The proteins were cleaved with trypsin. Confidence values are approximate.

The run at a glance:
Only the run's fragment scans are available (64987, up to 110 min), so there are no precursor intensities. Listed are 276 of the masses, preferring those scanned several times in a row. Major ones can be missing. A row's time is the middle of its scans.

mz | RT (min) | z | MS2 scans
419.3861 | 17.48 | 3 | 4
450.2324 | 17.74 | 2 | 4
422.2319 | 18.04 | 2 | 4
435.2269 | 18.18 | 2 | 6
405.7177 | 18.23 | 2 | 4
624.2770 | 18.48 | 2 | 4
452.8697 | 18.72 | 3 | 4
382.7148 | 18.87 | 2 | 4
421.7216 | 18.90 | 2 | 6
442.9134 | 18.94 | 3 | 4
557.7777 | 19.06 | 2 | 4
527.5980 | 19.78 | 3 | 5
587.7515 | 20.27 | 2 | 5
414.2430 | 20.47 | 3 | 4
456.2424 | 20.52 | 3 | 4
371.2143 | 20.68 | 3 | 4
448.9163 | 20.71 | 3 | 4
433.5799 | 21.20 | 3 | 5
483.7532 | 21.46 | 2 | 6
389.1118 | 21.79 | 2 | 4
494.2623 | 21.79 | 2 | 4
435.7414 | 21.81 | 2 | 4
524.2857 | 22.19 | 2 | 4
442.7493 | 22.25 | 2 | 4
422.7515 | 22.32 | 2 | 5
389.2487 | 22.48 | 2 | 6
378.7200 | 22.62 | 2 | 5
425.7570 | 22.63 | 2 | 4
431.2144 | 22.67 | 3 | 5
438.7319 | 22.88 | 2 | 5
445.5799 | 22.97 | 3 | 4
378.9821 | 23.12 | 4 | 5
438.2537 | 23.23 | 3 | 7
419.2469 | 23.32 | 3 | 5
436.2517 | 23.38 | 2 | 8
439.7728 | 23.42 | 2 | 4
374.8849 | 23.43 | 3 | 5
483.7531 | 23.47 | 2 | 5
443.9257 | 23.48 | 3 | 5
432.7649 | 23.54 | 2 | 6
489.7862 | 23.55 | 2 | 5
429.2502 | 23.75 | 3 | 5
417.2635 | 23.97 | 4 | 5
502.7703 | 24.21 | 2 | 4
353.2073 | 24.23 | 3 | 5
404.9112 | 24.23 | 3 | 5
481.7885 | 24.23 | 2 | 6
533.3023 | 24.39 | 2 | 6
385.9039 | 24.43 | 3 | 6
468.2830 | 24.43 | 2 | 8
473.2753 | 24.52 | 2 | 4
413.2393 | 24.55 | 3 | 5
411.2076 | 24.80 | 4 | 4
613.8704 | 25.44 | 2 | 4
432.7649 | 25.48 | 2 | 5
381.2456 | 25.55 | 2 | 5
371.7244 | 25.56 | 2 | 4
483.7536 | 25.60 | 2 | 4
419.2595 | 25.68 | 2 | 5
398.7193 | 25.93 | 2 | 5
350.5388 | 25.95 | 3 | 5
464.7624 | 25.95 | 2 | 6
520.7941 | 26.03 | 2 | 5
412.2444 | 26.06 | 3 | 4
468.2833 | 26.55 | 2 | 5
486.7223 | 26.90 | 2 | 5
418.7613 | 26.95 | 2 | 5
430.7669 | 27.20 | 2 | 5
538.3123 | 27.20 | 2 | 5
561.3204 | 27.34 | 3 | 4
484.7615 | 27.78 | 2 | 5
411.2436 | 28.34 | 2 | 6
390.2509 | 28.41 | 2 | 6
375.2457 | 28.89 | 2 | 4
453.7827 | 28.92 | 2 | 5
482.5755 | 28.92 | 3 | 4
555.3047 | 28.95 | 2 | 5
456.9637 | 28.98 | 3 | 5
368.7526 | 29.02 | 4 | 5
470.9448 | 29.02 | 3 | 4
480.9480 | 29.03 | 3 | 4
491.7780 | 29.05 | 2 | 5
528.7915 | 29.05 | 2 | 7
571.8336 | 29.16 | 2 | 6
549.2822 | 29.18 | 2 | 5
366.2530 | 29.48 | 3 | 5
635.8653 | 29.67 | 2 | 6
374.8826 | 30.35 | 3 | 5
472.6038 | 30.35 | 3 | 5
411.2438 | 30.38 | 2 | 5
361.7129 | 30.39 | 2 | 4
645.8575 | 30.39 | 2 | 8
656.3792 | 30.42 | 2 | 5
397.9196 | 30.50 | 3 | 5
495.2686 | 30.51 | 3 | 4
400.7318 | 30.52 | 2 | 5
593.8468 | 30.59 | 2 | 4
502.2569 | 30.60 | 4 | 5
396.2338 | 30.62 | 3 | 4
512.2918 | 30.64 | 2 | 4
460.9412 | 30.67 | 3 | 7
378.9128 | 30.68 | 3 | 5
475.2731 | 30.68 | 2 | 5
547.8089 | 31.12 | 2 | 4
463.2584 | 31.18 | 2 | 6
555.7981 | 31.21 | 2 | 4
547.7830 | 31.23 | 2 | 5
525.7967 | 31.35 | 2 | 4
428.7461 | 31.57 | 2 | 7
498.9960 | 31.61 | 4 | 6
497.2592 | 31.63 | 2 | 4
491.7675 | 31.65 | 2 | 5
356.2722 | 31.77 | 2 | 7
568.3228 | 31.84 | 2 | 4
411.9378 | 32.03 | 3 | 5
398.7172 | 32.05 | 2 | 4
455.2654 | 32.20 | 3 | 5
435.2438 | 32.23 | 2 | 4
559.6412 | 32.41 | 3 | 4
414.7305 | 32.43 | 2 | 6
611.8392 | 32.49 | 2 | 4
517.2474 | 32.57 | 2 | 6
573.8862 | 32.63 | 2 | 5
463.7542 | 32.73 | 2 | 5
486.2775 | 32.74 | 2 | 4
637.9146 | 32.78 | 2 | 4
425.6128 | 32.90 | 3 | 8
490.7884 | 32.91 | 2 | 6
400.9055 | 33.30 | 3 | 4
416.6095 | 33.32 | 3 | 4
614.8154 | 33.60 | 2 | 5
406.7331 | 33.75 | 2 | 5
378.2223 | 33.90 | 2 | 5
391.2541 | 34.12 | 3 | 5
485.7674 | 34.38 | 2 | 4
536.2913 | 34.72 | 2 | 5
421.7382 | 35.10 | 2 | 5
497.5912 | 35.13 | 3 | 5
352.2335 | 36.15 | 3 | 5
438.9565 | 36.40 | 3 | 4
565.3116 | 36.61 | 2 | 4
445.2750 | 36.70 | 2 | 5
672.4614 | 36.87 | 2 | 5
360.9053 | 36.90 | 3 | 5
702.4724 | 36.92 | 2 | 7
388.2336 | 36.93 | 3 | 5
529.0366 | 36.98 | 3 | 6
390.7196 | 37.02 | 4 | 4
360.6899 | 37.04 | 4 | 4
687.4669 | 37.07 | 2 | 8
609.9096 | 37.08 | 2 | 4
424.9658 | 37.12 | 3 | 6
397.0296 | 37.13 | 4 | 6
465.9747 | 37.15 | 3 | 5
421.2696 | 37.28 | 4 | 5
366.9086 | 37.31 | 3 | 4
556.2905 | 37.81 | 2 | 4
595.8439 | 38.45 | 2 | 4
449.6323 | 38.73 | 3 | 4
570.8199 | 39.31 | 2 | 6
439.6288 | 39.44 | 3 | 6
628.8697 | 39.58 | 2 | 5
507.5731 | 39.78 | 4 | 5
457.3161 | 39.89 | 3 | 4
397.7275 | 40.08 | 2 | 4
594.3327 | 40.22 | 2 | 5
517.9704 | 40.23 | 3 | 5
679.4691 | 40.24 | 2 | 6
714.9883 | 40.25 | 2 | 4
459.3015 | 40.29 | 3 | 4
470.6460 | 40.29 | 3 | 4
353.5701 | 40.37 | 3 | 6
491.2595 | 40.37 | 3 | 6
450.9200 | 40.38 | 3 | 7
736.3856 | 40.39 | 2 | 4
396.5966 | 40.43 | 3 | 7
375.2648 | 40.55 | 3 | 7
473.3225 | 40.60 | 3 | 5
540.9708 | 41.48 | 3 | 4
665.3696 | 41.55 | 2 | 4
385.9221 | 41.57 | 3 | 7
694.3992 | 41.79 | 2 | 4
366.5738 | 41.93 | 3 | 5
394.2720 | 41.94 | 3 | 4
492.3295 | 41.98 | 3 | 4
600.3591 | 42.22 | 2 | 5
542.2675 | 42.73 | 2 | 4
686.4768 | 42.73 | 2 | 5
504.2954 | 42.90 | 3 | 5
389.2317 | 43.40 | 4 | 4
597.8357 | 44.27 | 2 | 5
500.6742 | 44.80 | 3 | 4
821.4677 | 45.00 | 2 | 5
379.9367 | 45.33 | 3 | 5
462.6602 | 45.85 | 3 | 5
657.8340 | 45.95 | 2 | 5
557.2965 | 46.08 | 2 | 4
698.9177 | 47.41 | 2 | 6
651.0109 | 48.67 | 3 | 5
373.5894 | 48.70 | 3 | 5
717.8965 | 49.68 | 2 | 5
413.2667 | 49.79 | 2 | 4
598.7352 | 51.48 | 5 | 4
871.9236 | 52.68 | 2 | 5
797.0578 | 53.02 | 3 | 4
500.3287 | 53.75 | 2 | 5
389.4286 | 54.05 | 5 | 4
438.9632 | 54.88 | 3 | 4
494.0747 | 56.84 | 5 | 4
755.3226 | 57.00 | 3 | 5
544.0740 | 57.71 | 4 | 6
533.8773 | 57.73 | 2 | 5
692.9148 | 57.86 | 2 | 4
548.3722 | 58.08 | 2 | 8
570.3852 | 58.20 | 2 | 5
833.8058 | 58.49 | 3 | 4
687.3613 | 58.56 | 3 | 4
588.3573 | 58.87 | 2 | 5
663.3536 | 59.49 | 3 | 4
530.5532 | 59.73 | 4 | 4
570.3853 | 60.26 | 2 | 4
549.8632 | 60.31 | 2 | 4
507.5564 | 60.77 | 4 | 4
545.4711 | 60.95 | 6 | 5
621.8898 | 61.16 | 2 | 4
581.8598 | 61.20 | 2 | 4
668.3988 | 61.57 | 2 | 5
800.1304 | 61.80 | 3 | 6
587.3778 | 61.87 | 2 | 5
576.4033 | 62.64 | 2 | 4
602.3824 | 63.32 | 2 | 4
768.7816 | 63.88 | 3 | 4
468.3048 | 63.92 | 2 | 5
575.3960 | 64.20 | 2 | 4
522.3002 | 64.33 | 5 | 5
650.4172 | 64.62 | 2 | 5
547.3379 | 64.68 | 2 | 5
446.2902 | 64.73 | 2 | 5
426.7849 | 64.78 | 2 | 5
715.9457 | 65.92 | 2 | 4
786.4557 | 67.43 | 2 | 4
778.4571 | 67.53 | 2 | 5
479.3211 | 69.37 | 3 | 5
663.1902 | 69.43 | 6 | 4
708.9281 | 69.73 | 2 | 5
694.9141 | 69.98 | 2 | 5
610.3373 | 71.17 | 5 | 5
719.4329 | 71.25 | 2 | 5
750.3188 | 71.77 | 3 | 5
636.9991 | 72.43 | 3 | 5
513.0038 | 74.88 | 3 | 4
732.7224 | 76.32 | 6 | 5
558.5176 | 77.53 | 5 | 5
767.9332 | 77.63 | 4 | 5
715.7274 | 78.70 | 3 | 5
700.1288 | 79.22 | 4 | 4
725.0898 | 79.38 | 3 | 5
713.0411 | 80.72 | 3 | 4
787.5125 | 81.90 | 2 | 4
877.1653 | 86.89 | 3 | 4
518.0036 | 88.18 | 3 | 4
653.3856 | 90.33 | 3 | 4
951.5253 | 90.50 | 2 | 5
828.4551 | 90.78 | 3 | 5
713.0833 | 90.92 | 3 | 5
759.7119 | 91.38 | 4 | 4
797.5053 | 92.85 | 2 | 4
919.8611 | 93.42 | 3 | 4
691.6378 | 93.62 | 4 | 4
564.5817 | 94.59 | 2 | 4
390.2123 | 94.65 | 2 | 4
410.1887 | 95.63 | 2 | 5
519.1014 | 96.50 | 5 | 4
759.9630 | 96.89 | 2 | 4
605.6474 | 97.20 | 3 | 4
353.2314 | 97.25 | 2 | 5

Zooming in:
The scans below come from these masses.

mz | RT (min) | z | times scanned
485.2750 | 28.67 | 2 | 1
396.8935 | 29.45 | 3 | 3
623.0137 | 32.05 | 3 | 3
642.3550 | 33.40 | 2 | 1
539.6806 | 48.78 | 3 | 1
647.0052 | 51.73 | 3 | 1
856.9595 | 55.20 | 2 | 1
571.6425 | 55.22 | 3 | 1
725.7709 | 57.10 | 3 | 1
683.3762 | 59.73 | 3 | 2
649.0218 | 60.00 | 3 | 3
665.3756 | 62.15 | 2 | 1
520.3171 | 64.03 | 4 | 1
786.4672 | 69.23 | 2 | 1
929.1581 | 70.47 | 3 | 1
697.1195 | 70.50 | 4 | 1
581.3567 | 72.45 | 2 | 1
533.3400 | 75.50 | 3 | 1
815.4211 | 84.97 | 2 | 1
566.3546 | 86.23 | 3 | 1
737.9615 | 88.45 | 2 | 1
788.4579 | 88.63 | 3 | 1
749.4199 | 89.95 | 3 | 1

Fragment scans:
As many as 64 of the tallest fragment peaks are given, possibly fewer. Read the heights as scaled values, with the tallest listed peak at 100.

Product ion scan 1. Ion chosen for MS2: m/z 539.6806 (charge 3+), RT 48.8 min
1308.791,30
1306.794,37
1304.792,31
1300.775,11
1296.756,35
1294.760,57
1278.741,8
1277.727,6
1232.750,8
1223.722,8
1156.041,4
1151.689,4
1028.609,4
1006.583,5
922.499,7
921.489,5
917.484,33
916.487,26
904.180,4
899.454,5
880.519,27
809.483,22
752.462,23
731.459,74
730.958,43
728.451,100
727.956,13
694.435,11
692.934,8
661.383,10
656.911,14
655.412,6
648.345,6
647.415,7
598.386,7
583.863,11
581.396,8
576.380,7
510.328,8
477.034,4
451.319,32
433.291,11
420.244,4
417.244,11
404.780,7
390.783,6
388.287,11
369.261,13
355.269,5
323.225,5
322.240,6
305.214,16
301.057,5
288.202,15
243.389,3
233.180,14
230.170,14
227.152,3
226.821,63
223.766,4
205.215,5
Top hit: [TMTpro]-K[TMTpro]AGPGFK[TMTpro] (prob. 0.99)
Peak annotations: 305.214 = cleaved tag, 369.261 = b1++, 404.780 = b2++, 433.291 = b3++, 451.319 = y1, 510.328 = b5++, 583.863 = b6++, 598.386 = y2, 655.412 = y3, 752.462 = y4, 809.483 = y5, 880.519 = y6

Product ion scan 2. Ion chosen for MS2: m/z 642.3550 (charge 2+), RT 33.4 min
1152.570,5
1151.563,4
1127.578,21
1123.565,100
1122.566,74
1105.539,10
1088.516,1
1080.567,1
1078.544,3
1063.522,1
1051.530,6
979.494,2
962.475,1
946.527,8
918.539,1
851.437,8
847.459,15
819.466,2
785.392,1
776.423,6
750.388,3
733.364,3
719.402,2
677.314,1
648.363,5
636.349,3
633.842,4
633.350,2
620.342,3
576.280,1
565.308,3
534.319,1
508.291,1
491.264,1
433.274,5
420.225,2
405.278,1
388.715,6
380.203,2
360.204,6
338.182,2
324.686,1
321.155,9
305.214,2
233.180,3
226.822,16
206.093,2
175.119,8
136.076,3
Top hit: [TMTpro]-QTNAGAVYR (prob. 0.99)
Peak annotations: 136.076 = Y immonium, 175.119 = y1, 305.214 = cleaved tag, 321.155 = y2-NH3, 338.182 = y2, 405.278 = a1, 420.225 = y3-NH3, 433.274 = b1, 491.264 = y4-NH3, 508.291 = y4, 534.319 = b2, 565.308 = y5, 633.350 = prec-H2O++, 633.842 = prec-NH3++, 636.349 = y6, 648.363 = b3, 719.402 = b4, 733.364 = y7-NH3, 750.388 = y7, 776.423 = b5, 819.466 = a6, 847.459 = b6, 851.437 = y8, 946.527 = b7

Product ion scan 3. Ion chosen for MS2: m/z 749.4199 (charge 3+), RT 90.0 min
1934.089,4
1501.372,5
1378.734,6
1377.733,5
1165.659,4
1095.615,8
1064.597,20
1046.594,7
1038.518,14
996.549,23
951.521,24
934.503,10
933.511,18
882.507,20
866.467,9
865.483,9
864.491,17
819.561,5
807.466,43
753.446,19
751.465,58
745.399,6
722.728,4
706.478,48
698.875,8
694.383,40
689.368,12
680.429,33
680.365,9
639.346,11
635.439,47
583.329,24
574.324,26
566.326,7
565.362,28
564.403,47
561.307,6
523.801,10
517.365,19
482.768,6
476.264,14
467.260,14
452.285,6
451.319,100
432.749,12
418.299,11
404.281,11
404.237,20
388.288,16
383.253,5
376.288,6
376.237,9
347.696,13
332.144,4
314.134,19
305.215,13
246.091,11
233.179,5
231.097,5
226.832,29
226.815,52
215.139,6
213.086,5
Top hit: unidentified

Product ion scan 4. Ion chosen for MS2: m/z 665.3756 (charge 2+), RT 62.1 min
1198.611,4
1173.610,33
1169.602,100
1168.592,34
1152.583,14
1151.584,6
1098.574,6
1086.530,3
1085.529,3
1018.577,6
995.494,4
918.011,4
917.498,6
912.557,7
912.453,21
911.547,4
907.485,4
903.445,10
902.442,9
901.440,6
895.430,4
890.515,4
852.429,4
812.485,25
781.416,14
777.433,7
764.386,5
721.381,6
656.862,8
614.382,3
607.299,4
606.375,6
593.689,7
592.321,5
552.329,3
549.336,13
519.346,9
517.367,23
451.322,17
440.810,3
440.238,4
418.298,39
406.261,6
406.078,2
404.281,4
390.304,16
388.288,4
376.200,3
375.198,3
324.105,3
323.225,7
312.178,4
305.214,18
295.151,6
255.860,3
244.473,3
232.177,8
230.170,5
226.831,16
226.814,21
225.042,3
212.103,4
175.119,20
Top hit: [TMTpro]-IMPMLQHR (prob. 0.99)
Peak annotations: 175.119 = y1, 295.151 = y2-NH3, 305.214 = cleaved tag, 312.178 = y2, 390.304 = a1, 418.298 = b1, 440.238 = y3, 549.336 = b2, 607.299 = int(PMLQH), 656.862 = prec-NH3++, 764.386 = y6-NH3, 777.433 = b4, 781.416 = y6, 890.515 = b5, 895.430 = y7-NH3, 912.453 = y7, 1018.577 = b6

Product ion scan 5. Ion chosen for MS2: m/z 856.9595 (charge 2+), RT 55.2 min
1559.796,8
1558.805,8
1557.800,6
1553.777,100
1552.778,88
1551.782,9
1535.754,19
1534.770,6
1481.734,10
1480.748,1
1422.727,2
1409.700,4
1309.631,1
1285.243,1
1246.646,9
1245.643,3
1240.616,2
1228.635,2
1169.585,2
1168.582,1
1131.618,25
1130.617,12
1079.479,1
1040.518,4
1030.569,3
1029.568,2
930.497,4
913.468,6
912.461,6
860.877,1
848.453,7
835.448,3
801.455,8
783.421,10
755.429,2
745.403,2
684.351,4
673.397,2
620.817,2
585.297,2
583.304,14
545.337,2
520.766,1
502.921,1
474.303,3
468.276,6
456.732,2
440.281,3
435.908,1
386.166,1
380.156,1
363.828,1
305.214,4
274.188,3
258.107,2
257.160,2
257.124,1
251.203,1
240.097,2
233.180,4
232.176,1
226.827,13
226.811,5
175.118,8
Top hit: [TMTpro]-YDTVEQQASIVR (prob. 0.99)
Peak annotations: 175.118 = y1, 257.160 = y2-NH3, 274.188 = y2, 305.214 = cleaved tag, 386.166 = int(EQQ), 440.281 = a1, 468.276 = b1, 474.303 = y4, 545.337 = y5, 583.304 = b2, 673.397 = y6, 684.351 = b3, 755.429 = a4, 783.421 = b4, 801.455 = y7, 848.453 = prec-NH3++, 912.461 = b5, 913.468 = y8-NH3, 930.497 = y8, 1029.568 = y9, 1030.569 = y9 isotope, 1040.518 = b6, 1130.617 = y10, 1168.582 = b7, 1169.585 = b7 isotope, 1245.643 = y11, 1309.631 = b9-NH3

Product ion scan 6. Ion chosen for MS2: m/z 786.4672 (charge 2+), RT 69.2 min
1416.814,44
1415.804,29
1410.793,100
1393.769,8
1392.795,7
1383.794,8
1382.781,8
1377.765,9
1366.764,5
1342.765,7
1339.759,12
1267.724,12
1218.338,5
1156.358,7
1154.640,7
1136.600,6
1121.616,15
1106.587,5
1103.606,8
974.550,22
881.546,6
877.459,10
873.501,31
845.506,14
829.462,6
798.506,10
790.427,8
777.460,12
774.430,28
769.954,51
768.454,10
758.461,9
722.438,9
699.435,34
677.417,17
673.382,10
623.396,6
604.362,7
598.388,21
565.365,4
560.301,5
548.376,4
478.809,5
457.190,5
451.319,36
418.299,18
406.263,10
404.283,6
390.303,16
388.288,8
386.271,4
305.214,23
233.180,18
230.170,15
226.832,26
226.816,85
Top hit: [TMTpro]-IN[Ammonia-loss]GTTVTFK[TMTpro] (prob. 0.70) / something else (prob. 0.30)
Peak annotations: 305.214 = cleaved tag, 390.303 = a1, 418.299 = b1, 451.319 = y1, 598.388 = y2, 673.382 = b4, 699.435 = y3, 774.430 = b5, 777.460 = prec-H2O++, 798.506 = y4, 845.506 = a6, 873.501 = b6, 881.546 = y5-H2O, 974.550 = b7, 1103.606 = b8-H2O, 1121.616 = b8, 1154.640 = y8

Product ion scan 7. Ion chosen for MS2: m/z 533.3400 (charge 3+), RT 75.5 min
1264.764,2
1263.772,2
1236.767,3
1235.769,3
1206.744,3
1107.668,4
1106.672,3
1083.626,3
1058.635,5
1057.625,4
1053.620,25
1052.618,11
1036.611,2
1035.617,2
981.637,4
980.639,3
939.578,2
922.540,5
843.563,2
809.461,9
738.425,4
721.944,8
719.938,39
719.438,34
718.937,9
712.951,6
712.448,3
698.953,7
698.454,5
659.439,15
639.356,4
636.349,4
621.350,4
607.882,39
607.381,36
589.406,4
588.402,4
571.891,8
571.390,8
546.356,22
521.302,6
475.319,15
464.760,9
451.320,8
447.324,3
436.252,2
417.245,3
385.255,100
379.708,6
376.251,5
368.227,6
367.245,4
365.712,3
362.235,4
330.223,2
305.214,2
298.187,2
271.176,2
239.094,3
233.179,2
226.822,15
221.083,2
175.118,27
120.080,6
Top hit: [TMTpro]-AVALLAVRDPLR (prob. 0.99)
Peak annotations: 175.118 = y1, 271.176 = y2-NH3, 305.214 = cleaved tag, 367.245 = y3-H2O, 368.227 = y3-NH3, 376.251 = b1, 385.255 = y3, 447.324 = a2, 475.319 = b2, 546.356 = b3, 607.381 = b9++, 607.882 = b9++ isotope, 639.356 = y5-NH3, 659.439 = b4, 712.448 = b11++, 738.425 = y6-NH3, 809.461 = y7-NH3, 843.563 = b6, 922.540 = y8-NH3, 939.578 = y8, 1106.672 = y10-NH3, 1107.668 = y10-NH3 isotope

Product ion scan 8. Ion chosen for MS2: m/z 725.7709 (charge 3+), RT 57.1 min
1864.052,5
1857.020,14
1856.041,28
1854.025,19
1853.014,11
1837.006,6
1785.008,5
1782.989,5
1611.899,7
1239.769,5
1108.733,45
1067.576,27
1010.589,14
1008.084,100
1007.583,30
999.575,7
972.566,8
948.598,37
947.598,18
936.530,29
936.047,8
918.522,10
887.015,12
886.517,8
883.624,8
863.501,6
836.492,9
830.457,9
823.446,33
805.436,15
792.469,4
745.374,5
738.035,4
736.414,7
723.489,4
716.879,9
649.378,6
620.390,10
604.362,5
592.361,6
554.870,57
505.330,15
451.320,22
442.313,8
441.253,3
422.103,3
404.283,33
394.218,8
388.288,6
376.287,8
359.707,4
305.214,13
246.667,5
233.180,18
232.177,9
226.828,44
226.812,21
Top hit: [TMTpro]-VTSGSSLMPQK[TMTpro]K[TMTpro] (prob. 0.99)
Peak annotations: 305.214 = cleaved tag, 376.287 = a1, 404.283 = b1, 442.313 = y2++, 451.320 = y1, 505.330 = b2, 554.870 = y4++, 592.361 = b3, 620.390 = y5++, 649.378 = b4, 736.414 = b5, 792.469 = y9++, 805.436 = b6-H2O, 823.446 = b6, 883.624 = y2, 886.517 = y11++, 887.015 = y11++ isotope, 918.522 = b7-H2O, 936.530 = b7, 1067.576 = b8, 1108.733 = y4, 1239.769 = y5

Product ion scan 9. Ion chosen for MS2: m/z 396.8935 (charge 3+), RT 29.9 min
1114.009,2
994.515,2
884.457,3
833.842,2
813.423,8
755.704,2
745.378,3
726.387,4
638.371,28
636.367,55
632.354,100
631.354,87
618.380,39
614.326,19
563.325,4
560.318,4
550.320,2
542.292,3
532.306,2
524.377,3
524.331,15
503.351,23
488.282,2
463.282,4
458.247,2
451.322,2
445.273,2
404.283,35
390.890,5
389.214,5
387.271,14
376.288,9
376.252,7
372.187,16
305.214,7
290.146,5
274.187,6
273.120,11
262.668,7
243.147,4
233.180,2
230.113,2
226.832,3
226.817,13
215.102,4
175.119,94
Top hit: [TMTpro]-ASSDHLVR (prob. 0.99)
Peak annotations: 175.119 = y1, 262.668 = y4++, 274.187 = y2, 305.214 = cleaved tag, 376.252 = b1, 387.271 = y3, 390.890 = prec-H2O+++, 445.273 = b2-H2O, 458.247 = b6++, 463.282 = b2, 524.331 = y4, 532.306 = b3-H2O, 550.320 = b3, 726.387 = y6, 813.423 = y7

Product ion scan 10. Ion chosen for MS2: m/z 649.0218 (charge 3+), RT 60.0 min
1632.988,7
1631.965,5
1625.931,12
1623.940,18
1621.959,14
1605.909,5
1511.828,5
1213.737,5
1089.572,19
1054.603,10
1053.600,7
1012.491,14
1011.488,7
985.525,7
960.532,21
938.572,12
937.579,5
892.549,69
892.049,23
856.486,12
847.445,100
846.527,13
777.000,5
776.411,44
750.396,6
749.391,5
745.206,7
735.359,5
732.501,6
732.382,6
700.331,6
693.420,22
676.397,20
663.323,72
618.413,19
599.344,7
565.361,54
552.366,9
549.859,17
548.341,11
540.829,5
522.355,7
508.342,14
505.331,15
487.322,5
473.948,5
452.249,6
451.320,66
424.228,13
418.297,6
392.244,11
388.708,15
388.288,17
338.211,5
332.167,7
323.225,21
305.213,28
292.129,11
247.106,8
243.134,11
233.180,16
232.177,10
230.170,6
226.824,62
Top hit: [TMTpro]-GGEDLALEYQNK[TMTpro] (prob. 0.99)
Peak annotations: 243.134 = int(LE), 292.129 = int(YQ), 305.213 = cleaved tag, 451.320 = y1, 548.341 = y2-NH3, 565.361 = y2, 663.323 = b4, 676.397 = y3-NH3, 693.420 = y3, 776.411 = b5, 847.445 = b6, 856.486 = y4, 960.532 = b7, 985.525 = y5, 1089.572 = b8

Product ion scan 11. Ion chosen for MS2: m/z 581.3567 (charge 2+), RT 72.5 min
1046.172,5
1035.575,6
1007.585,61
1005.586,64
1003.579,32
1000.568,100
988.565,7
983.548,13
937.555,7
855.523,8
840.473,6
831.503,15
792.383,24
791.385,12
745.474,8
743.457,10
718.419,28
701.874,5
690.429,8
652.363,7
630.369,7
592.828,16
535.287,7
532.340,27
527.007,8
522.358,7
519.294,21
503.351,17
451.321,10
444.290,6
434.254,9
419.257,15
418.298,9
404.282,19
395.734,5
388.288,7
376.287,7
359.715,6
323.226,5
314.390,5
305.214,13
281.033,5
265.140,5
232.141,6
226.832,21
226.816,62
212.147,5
Top hit: [TMTpro]-NLWIVGR (prob. 0.95)
Peak annotations: 232.141 = y2, 305.214 = cleaved tag, 419.257 = b1, 444.290 = y4, 532.340 = b2, 630.369 = y5, 690.429 = a3, 718.419 = b3, 743.457 = y6, 831.503 = b4

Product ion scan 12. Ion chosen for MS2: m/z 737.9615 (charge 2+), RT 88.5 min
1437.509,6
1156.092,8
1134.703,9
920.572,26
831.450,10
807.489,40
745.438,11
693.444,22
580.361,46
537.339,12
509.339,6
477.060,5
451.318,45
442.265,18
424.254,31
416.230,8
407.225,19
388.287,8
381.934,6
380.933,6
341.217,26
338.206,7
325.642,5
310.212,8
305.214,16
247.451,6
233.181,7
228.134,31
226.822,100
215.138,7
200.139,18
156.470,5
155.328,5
Top hit: NLLTLLNLEK[TMTpro] (prob. 0.99)
Peak annotations: 200.139 = a2, 215.138 = int(LT), 228.134 = b2, 305.214 = cleaved tag, 341.217 = b3, 424.254 = b4-H2O, 442.265 = b4, 451.318 = y1, 537.339 = b5-H2O, 580.361 = y2, 693.444 = y3, 807.489 = y4, 920.572 = y5, 1134.703 = y7

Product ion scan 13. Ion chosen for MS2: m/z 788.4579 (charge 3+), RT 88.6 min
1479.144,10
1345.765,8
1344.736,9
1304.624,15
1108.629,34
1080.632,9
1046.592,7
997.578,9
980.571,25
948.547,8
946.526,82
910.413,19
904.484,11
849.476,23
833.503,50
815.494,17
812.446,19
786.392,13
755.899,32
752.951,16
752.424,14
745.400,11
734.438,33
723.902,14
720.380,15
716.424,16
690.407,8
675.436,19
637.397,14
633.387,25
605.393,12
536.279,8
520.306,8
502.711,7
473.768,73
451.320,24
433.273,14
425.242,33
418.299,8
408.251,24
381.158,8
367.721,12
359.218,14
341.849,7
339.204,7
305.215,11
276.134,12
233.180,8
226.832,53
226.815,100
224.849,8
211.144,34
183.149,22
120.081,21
Top hit: [TMTpro]-QSLTVFQPLVPPDWK[TMTpro] (prob. 0.99)
Peak annotations: 120.081 = F immonium, 183.149 = int(PL-CO), 211.144 = int(PL), 276.134 = int(FQ), 305.215 = cleaved tag, 339.204 = int(QPL), 425.242 = y4++, 433.273 = b1, 451.320 = y1, 473.768 = y5++, 520.306 = b2, 605.393 = a3, 633.387 = b3, 637.397 = y2, 716.424 = b4-H2O, 734.438 = b4, 752.424 = y3, 815.494 = b5-H2O, 833.503 = b5, 849.476 = y4, 946.526 = y5, 980.571 = b6, 1080.632 = a7, 1108.629 = b7

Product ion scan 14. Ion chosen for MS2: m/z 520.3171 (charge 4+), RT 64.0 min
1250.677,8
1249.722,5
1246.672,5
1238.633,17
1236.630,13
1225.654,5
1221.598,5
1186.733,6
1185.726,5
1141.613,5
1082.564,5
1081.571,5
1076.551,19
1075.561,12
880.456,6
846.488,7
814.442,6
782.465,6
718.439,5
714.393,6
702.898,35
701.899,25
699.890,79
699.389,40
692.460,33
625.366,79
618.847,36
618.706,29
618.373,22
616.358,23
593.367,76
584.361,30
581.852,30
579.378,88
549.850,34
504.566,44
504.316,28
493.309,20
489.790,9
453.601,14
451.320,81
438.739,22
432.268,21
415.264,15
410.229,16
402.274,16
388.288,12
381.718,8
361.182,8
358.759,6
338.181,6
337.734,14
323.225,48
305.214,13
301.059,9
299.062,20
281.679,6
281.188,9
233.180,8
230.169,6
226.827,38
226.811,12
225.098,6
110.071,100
Top hit: [TMTpro]-RLGLSM[Oxidation]ALSHLQK[TMTpro] (prob. 0.95)
Peak annotations: 110.071 = H immonium, 281.679 = y2-NH3++, 305.214 = cleaved tag, 338.181 = int(LSH), 415.264 = y4++, 451.320 = y1, 489.790 = b6++, 504.316 = prec-CH4SO++++, 504.566 = prec-CH4SO++++ isotope, 579.378 = y2, 581.852 = b8++, 616.358 = b9-H2O++, 625.366 = b9++, 692.460 = y3, 1185.726 = b9-CH4SO, 1186.733 = b9-CH4SO isotope, 1249.722 = b9

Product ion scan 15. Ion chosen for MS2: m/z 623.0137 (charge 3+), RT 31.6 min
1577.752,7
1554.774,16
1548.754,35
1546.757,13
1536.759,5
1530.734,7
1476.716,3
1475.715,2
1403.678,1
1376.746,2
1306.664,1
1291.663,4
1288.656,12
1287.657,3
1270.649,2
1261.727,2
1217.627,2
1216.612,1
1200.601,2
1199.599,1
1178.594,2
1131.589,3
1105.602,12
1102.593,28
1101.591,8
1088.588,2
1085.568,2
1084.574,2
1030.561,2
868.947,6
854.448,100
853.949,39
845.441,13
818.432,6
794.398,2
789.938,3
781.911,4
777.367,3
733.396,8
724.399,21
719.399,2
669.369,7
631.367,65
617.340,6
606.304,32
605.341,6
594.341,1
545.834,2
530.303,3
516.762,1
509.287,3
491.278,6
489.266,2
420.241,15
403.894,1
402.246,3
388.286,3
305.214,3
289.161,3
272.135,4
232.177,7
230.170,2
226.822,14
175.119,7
Top hit: [TMTpro]-DAN[Deamidated]GNK[TMTpro]QQINR (prob. 0.99)
Peak annotations: 175.119 = y1, 272.135 = y2-NH3, 289.161 = y2, 305.214 = cleaved tag, 402.246 = y3, 420.241 = b1, 491.278 = b2, 530.303 = y4, 545.834 = y6++, 594.341 = y7-NH3++, 605.341 = b6++, 606.304 = b3, 617.340 = prec-NH3+++, 631.367 = y8++, 669.369 = b7++, 719.399 = int(N[Deamidated]GNK[TMTpro]), 724.399 = y10++, 733.396 = b8++, 777.367 = b5, 789.938 = b9++, 1261.727 = y8, 1376.746 = y9

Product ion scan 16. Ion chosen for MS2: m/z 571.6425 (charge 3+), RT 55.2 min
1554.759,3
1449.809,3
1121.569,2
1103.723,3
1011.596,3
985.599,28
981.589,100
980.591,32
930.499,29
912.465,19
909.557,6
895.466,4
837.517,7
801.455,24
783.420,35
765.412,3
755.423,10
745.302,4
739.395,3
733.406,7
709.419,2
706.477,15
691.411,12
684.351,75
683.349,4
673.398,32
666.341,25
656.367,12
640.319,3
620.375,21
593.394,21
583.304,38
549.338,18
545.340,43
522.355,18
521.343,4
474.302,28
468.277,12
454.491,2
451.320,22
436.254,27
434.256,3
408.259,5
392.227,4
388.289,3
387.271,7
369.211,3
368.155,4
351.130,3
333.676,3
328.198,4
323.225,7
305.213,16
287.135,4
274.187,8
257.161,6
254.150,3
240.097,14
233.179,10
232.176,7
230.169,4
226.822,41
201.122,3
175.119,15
The same neutral mass as scan 5, in a different charge state and at about the same time. Recurring here: scan 5's b5, y1, y2, y4, y5, y6, y7 and y8.
Top hit: [TMTpro]-YDTVEQQASIVR (prob. 0.99)
Peak annotations: 175.119 = y1, 201.122 = int(TV), 257.161 = y2-NH3, 274.187 = y2, 287.135 = int(QAS), 305.213 = cleaved tag, 328.198 = y6-H2O++, 387.271 = y3, 392.227 = y7-H2O++, 468.277 = b1, 474.302 = y4, 545.340 = y5, 583.304 = b2, 666.341 = b3-H2O, 673.398 = y6, 684.351 = b3, 755.423 = a4, 765.412 = b4-H2O, 783.420 = b4, 801.455 = y7, 912.465 = b5, 930.499 = y8

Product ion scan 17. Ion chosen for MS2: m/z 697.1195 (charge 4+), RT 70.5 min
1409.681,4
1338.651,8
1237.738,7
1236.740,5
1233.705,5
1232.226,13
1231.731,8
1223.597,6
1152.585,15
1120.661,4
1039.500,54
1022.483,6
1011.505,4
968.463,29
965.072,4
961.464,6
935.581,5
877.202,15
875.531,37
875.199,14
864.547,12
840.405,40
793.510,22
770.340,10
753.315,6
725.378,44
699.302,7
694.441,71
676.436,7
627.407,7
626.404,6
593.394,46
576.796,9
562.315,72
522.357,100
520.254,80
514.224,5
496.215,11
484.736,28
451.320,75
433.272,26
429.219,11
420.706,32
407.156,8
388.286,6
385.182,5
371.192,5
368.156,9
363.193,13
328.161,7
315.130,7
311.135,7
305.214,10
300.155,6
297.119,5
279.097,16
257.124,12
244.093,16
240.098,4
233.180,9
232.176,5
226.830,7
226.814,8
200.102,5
Top hit: [TMTpro]-QEYDQALADAQQANAAVTAAK[TMTpro] (prob. 0.99)
Peak annotations: 200.102 = int(QA), 244.093 = int(DQ), 257.124 = int(QQ), 279.097 = int(YD), 300.155 = int(LAD), 305.214 = cleaved tag, 315.130 = int(DQA), 328.161 = int(AQQ), 371.192 = int(ALAD), 385.182 = int(QANA), 407.156 = int(YDQ), 433.272 = b1, 451.320 = y1, 522.357 = y2, 562.315 = b2, 593.394 = y3, 676.436 = y4-H2O, 694.441 = y4, 725.378 = b3, 793.510 = y5, 840.405 = b4, 864.547 = y6, 935.581 = y7, 968.463 = b5, 1011.505 = a6, 1022.483 = b6-NH3, 1039.500 = b6, 1120.661 = y9, 1152.585 = b7, 1338.651 = b9, 1409.681 = b10

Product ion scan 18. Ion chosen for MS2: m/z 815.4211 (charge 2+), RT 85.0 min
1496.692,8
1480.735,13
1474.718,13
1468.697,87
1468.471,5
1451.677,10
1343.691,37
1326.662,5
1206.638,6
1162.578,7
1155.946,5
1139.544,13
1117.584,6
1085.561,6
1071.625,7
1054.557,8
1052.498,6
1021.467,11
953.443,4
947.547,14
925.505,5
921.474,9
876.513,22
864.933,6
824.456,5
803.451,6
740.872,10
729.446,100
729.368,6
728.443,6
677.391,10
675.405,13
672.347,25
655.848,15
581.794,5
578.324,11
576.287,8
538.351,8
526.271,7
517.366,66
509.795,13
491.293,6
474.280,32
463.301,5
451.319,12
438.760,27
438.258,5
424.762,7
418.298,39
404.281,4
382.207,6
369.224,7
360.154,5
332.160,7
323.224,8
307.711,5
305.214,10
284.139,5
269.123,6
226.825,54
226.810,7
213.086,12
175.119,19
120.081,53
Top hit: [TMTpro]-WSVFTEWSQR (prob. 0.99)
Peak annotations: 120.081 = F immonium, 175.119 = y1, 305.214 = cleaved tag, 463.301 = a1, 491.293 = b1, 576.287 = y4, 578.324 = b2, 677.391 = b3, 824.456 = b4, 925.505 = b5, 953.443 = y7, 1054.557 = b6, 1139.544 = y9
Probable co-eluting peptide: [TMTpro]-LEQQMNNVLPWLHSK[TMTpro], charge 3, m/z 815.79; its peaks: 451.319 = y1, 538.351 = y2, 675.405 = y3, 803.451 = b4, 1071.625 = y6, 1162.578 = b7

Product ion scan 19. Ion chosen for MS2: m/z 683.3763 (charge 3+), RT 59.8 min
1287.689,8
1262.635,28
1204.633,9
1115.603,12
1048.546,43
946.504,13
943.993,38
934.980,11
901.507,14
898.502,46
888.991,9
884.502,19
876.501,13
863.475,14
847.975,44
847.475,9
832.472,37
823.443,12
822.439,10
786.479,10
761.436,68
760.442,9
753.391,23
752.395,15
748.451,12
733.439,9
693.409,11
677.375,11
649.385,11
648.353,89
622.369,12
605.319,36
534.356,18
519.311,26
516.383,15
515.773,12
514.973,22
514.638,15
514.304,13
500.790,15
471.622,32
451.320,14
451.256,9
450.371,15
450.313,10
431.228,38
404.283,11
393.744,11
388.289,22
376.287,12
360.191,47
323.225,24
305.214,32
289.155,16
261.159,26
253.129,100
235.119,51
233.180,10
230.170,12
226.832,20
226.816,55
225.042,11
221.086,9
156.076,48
Top hit: [TMTpro]-VDEIATDVDK[TMTpro]TPH (prob. 0.99)
Peak annotations: 156.076 = y1, 235.119 = y2-H2O, 253.129 = y2, 305.214 = cleaved tag, 376.287 = a1, 393.744 = y4++, 404.283 = b1, 451.256 = y5++, 500.790 = y6++, 519.311 = b2, 534.356 = int(K[TMTpro]T), 648.353 = b3, 649.385 = int(DK[TMTpro]T), 677.375 = prec-H2O+++, 733.439 = a4, 748.451 = int(VDK[TMTpro]T), 761.436 = b4, 786.479 = y4, 832.472 = b5, 847.975 = b10++, 898.502 = b11++, 901.507 = y5, 1048.546 = b7, 1115.603 = y7, 1262.635 = b9, 1287.689 = y9

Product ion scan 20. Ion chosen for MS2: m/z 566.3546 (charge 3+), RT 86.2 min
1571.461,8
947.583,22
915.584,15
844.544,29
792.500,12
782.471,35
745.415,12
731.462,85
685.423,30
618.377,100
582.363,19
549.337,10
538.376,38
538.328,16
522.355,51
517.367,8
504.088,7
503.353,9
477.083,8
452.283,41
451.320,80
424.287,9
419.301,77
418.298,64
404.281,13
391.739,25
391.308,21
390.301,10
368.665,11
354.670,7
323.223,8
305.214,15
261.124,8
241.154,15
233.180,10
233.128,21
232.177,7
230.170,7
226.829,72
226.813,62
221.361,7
Top hit: [TMTpro]-VVDLLAPYAK[TMTpro] (prob. 0.99)
Peak annotations: 233.128 = int(PY-CO), 261.124 = int(PY), 305.214 = cleaved tag, 391.739 = y4++, 404.281 = b1, 451.320 = y1, 503.353 = b2, 522.355 = y2, 618.377 = b3, 685.423 = y3, 731.462 = b4, 782.471 = y4, 844.544 = b5, 915.584 = b6

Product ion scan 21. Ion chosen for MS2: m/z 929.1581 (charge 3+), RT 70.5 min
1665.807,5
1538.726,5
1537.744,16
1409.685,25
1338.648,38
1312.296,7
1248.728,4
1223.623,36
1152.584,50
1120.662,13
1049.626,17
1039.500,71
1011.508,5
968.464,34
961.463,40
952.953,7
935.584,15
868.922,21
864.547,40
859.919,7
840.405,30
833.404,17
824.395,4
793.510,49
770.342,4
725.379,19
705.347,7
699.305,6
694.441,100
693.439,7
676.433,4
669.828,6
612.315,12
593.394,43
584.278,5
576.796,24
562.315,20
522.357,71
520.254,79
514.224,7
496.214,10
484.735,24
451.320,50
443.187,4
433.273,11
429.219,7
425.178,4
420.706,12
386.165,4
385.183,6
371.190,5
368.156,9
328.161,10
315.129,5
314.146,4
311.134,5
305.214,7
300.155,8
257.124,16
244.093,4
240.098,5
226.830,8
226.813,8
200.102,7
Same neutral mass as scan 17, at another charge and at about the same time. The peaks in common include that scan's y1, y2, y3, y4, y5, y6, y7 and y9.
Top hit: [TMTpro]-QEYDQALADAQQANAAVTAAK[TMTpro] (prob. 0.99)
Peak annotations: 200.102 = int(QA), 244.093 = int(DQ), 257.124 = int(QQ), 300.155 = int(LAD), 305.214 = cleaved tag, 314.146 = int(QAN), 315.129 = int(DQA), 328.161 = int(AQQ), 371.190 = int(ALAD), 385.183 = int(QANA), 386.165 = int(ADAQ), 433.273 = b1, 443.187 = int(DAQQ), 451.320 = y1, 522.357 = y2, 562.315 = b2, 593.394 = y3, 676.433 = y4-H2O, 694.441 = y4, 725.379 = b3, 793.510 = y5, 840.405 = b4, 864.547 = y6, 935.584 = y7, 968.464 = b5, 1011.508 = a6, 1039.500 = b6, 1049.626 = y8, 1120.662 = y9, 1152.584 = b7, 1223.623 = b8, 1248.728 = y10, 1338.648 = b9, 1409.685 = b10, 1537.744 = b11, 1665.807 = b12

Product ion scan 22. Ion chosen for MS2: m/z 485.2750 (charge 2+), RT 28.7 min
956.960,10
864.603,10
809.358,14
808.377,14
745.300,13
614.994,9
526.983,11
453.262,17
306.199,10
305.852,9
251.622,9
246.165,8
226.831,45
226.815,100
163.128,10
Top hit: unknown

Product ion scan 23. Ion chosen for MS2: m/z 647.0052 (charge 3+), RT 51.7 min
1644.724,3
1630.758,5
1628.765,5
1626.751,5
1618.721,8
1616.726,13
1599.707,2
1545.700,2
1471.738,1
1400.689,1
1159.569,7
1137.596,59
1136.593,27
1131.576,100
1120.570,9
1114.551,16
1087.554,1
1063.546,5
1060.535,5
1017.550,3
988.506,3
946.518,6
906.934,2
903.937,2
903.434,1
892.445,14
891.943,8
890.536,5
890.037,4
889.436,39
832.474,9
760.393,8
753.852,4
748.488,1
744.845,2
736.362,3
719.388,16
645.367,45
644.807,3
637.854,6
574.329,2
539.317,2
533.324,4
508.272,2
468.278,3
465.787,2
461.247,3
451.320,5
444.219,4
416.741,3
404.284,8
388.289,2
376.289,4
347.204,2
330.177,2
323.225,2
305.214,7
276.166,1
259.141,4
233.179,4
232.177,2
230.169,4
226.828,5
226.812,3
Top hit: no reliable match

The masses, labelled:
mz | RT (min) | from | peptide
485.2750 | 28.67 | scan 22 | unknown
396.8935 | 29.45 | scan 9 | [TMTpro]-ASSDHLVR
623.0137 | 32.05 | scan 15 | [TMTpro]-DAN[Deamidated]GNK[TMTpro]QQINR
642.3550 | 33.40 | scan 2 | [TMTpro]-QTNAGAVYR
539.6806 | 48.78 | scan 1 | [TMTpro]-K[TMTpro]AGPGFK[TMTpro]
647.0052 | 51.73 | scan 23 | unknown
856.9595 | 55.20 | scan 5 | [TMTpro]-YDTVEQQASIVR
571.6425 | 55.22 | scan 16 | [TMTpro]-YDTVEQQASIVR
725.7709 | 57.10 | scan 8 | [TMTpro]-VTSGSSLMPQK[TMTpro]K[TMTpro]
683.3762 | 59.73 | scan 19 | [TMTpro]-VDEIATDVDK[TMTpro]TPH
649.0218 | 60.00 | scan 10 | [TMTpro]-GGEDLALEYQNK[TMTpro]
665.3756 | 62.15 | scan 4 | [TMTpro]-IMPMLQHR
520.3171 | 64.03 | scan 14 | [TMTpro]-RLGLSM[Oxidation]ALSHLQK[TMTpro]
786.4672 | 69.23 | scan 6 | [TMTpro]-IN[Ammonia-loss]GTTVTFK[TMTpro] (uncertain)
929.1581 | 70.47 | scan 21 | [TMTpro]-QEYDQALADAQQANAAVTAAK[TMTpro]
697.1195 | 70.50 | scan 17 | [TMTpro]-QEYDQALADAQQANAAVTAAK[TMTpro]
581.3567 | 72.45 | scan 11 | [TMTpro]-NLWIVGR
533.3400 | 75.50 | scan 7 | [TMTpro]-AVALLAVRDPLR
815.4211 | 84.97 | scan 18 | [TMTpro]-WSVFTEWSQR
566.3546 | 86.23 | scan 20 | [TMTpro]-VVDLLAPYAK[TMTpro]
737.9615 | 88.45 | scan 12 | NLLTLLNLEK[TMTpro]
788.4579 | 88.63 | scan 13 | [TMTpro]-QSLTVFQPLVPPDWK[TMTpro]
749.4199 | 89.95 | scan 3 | unknown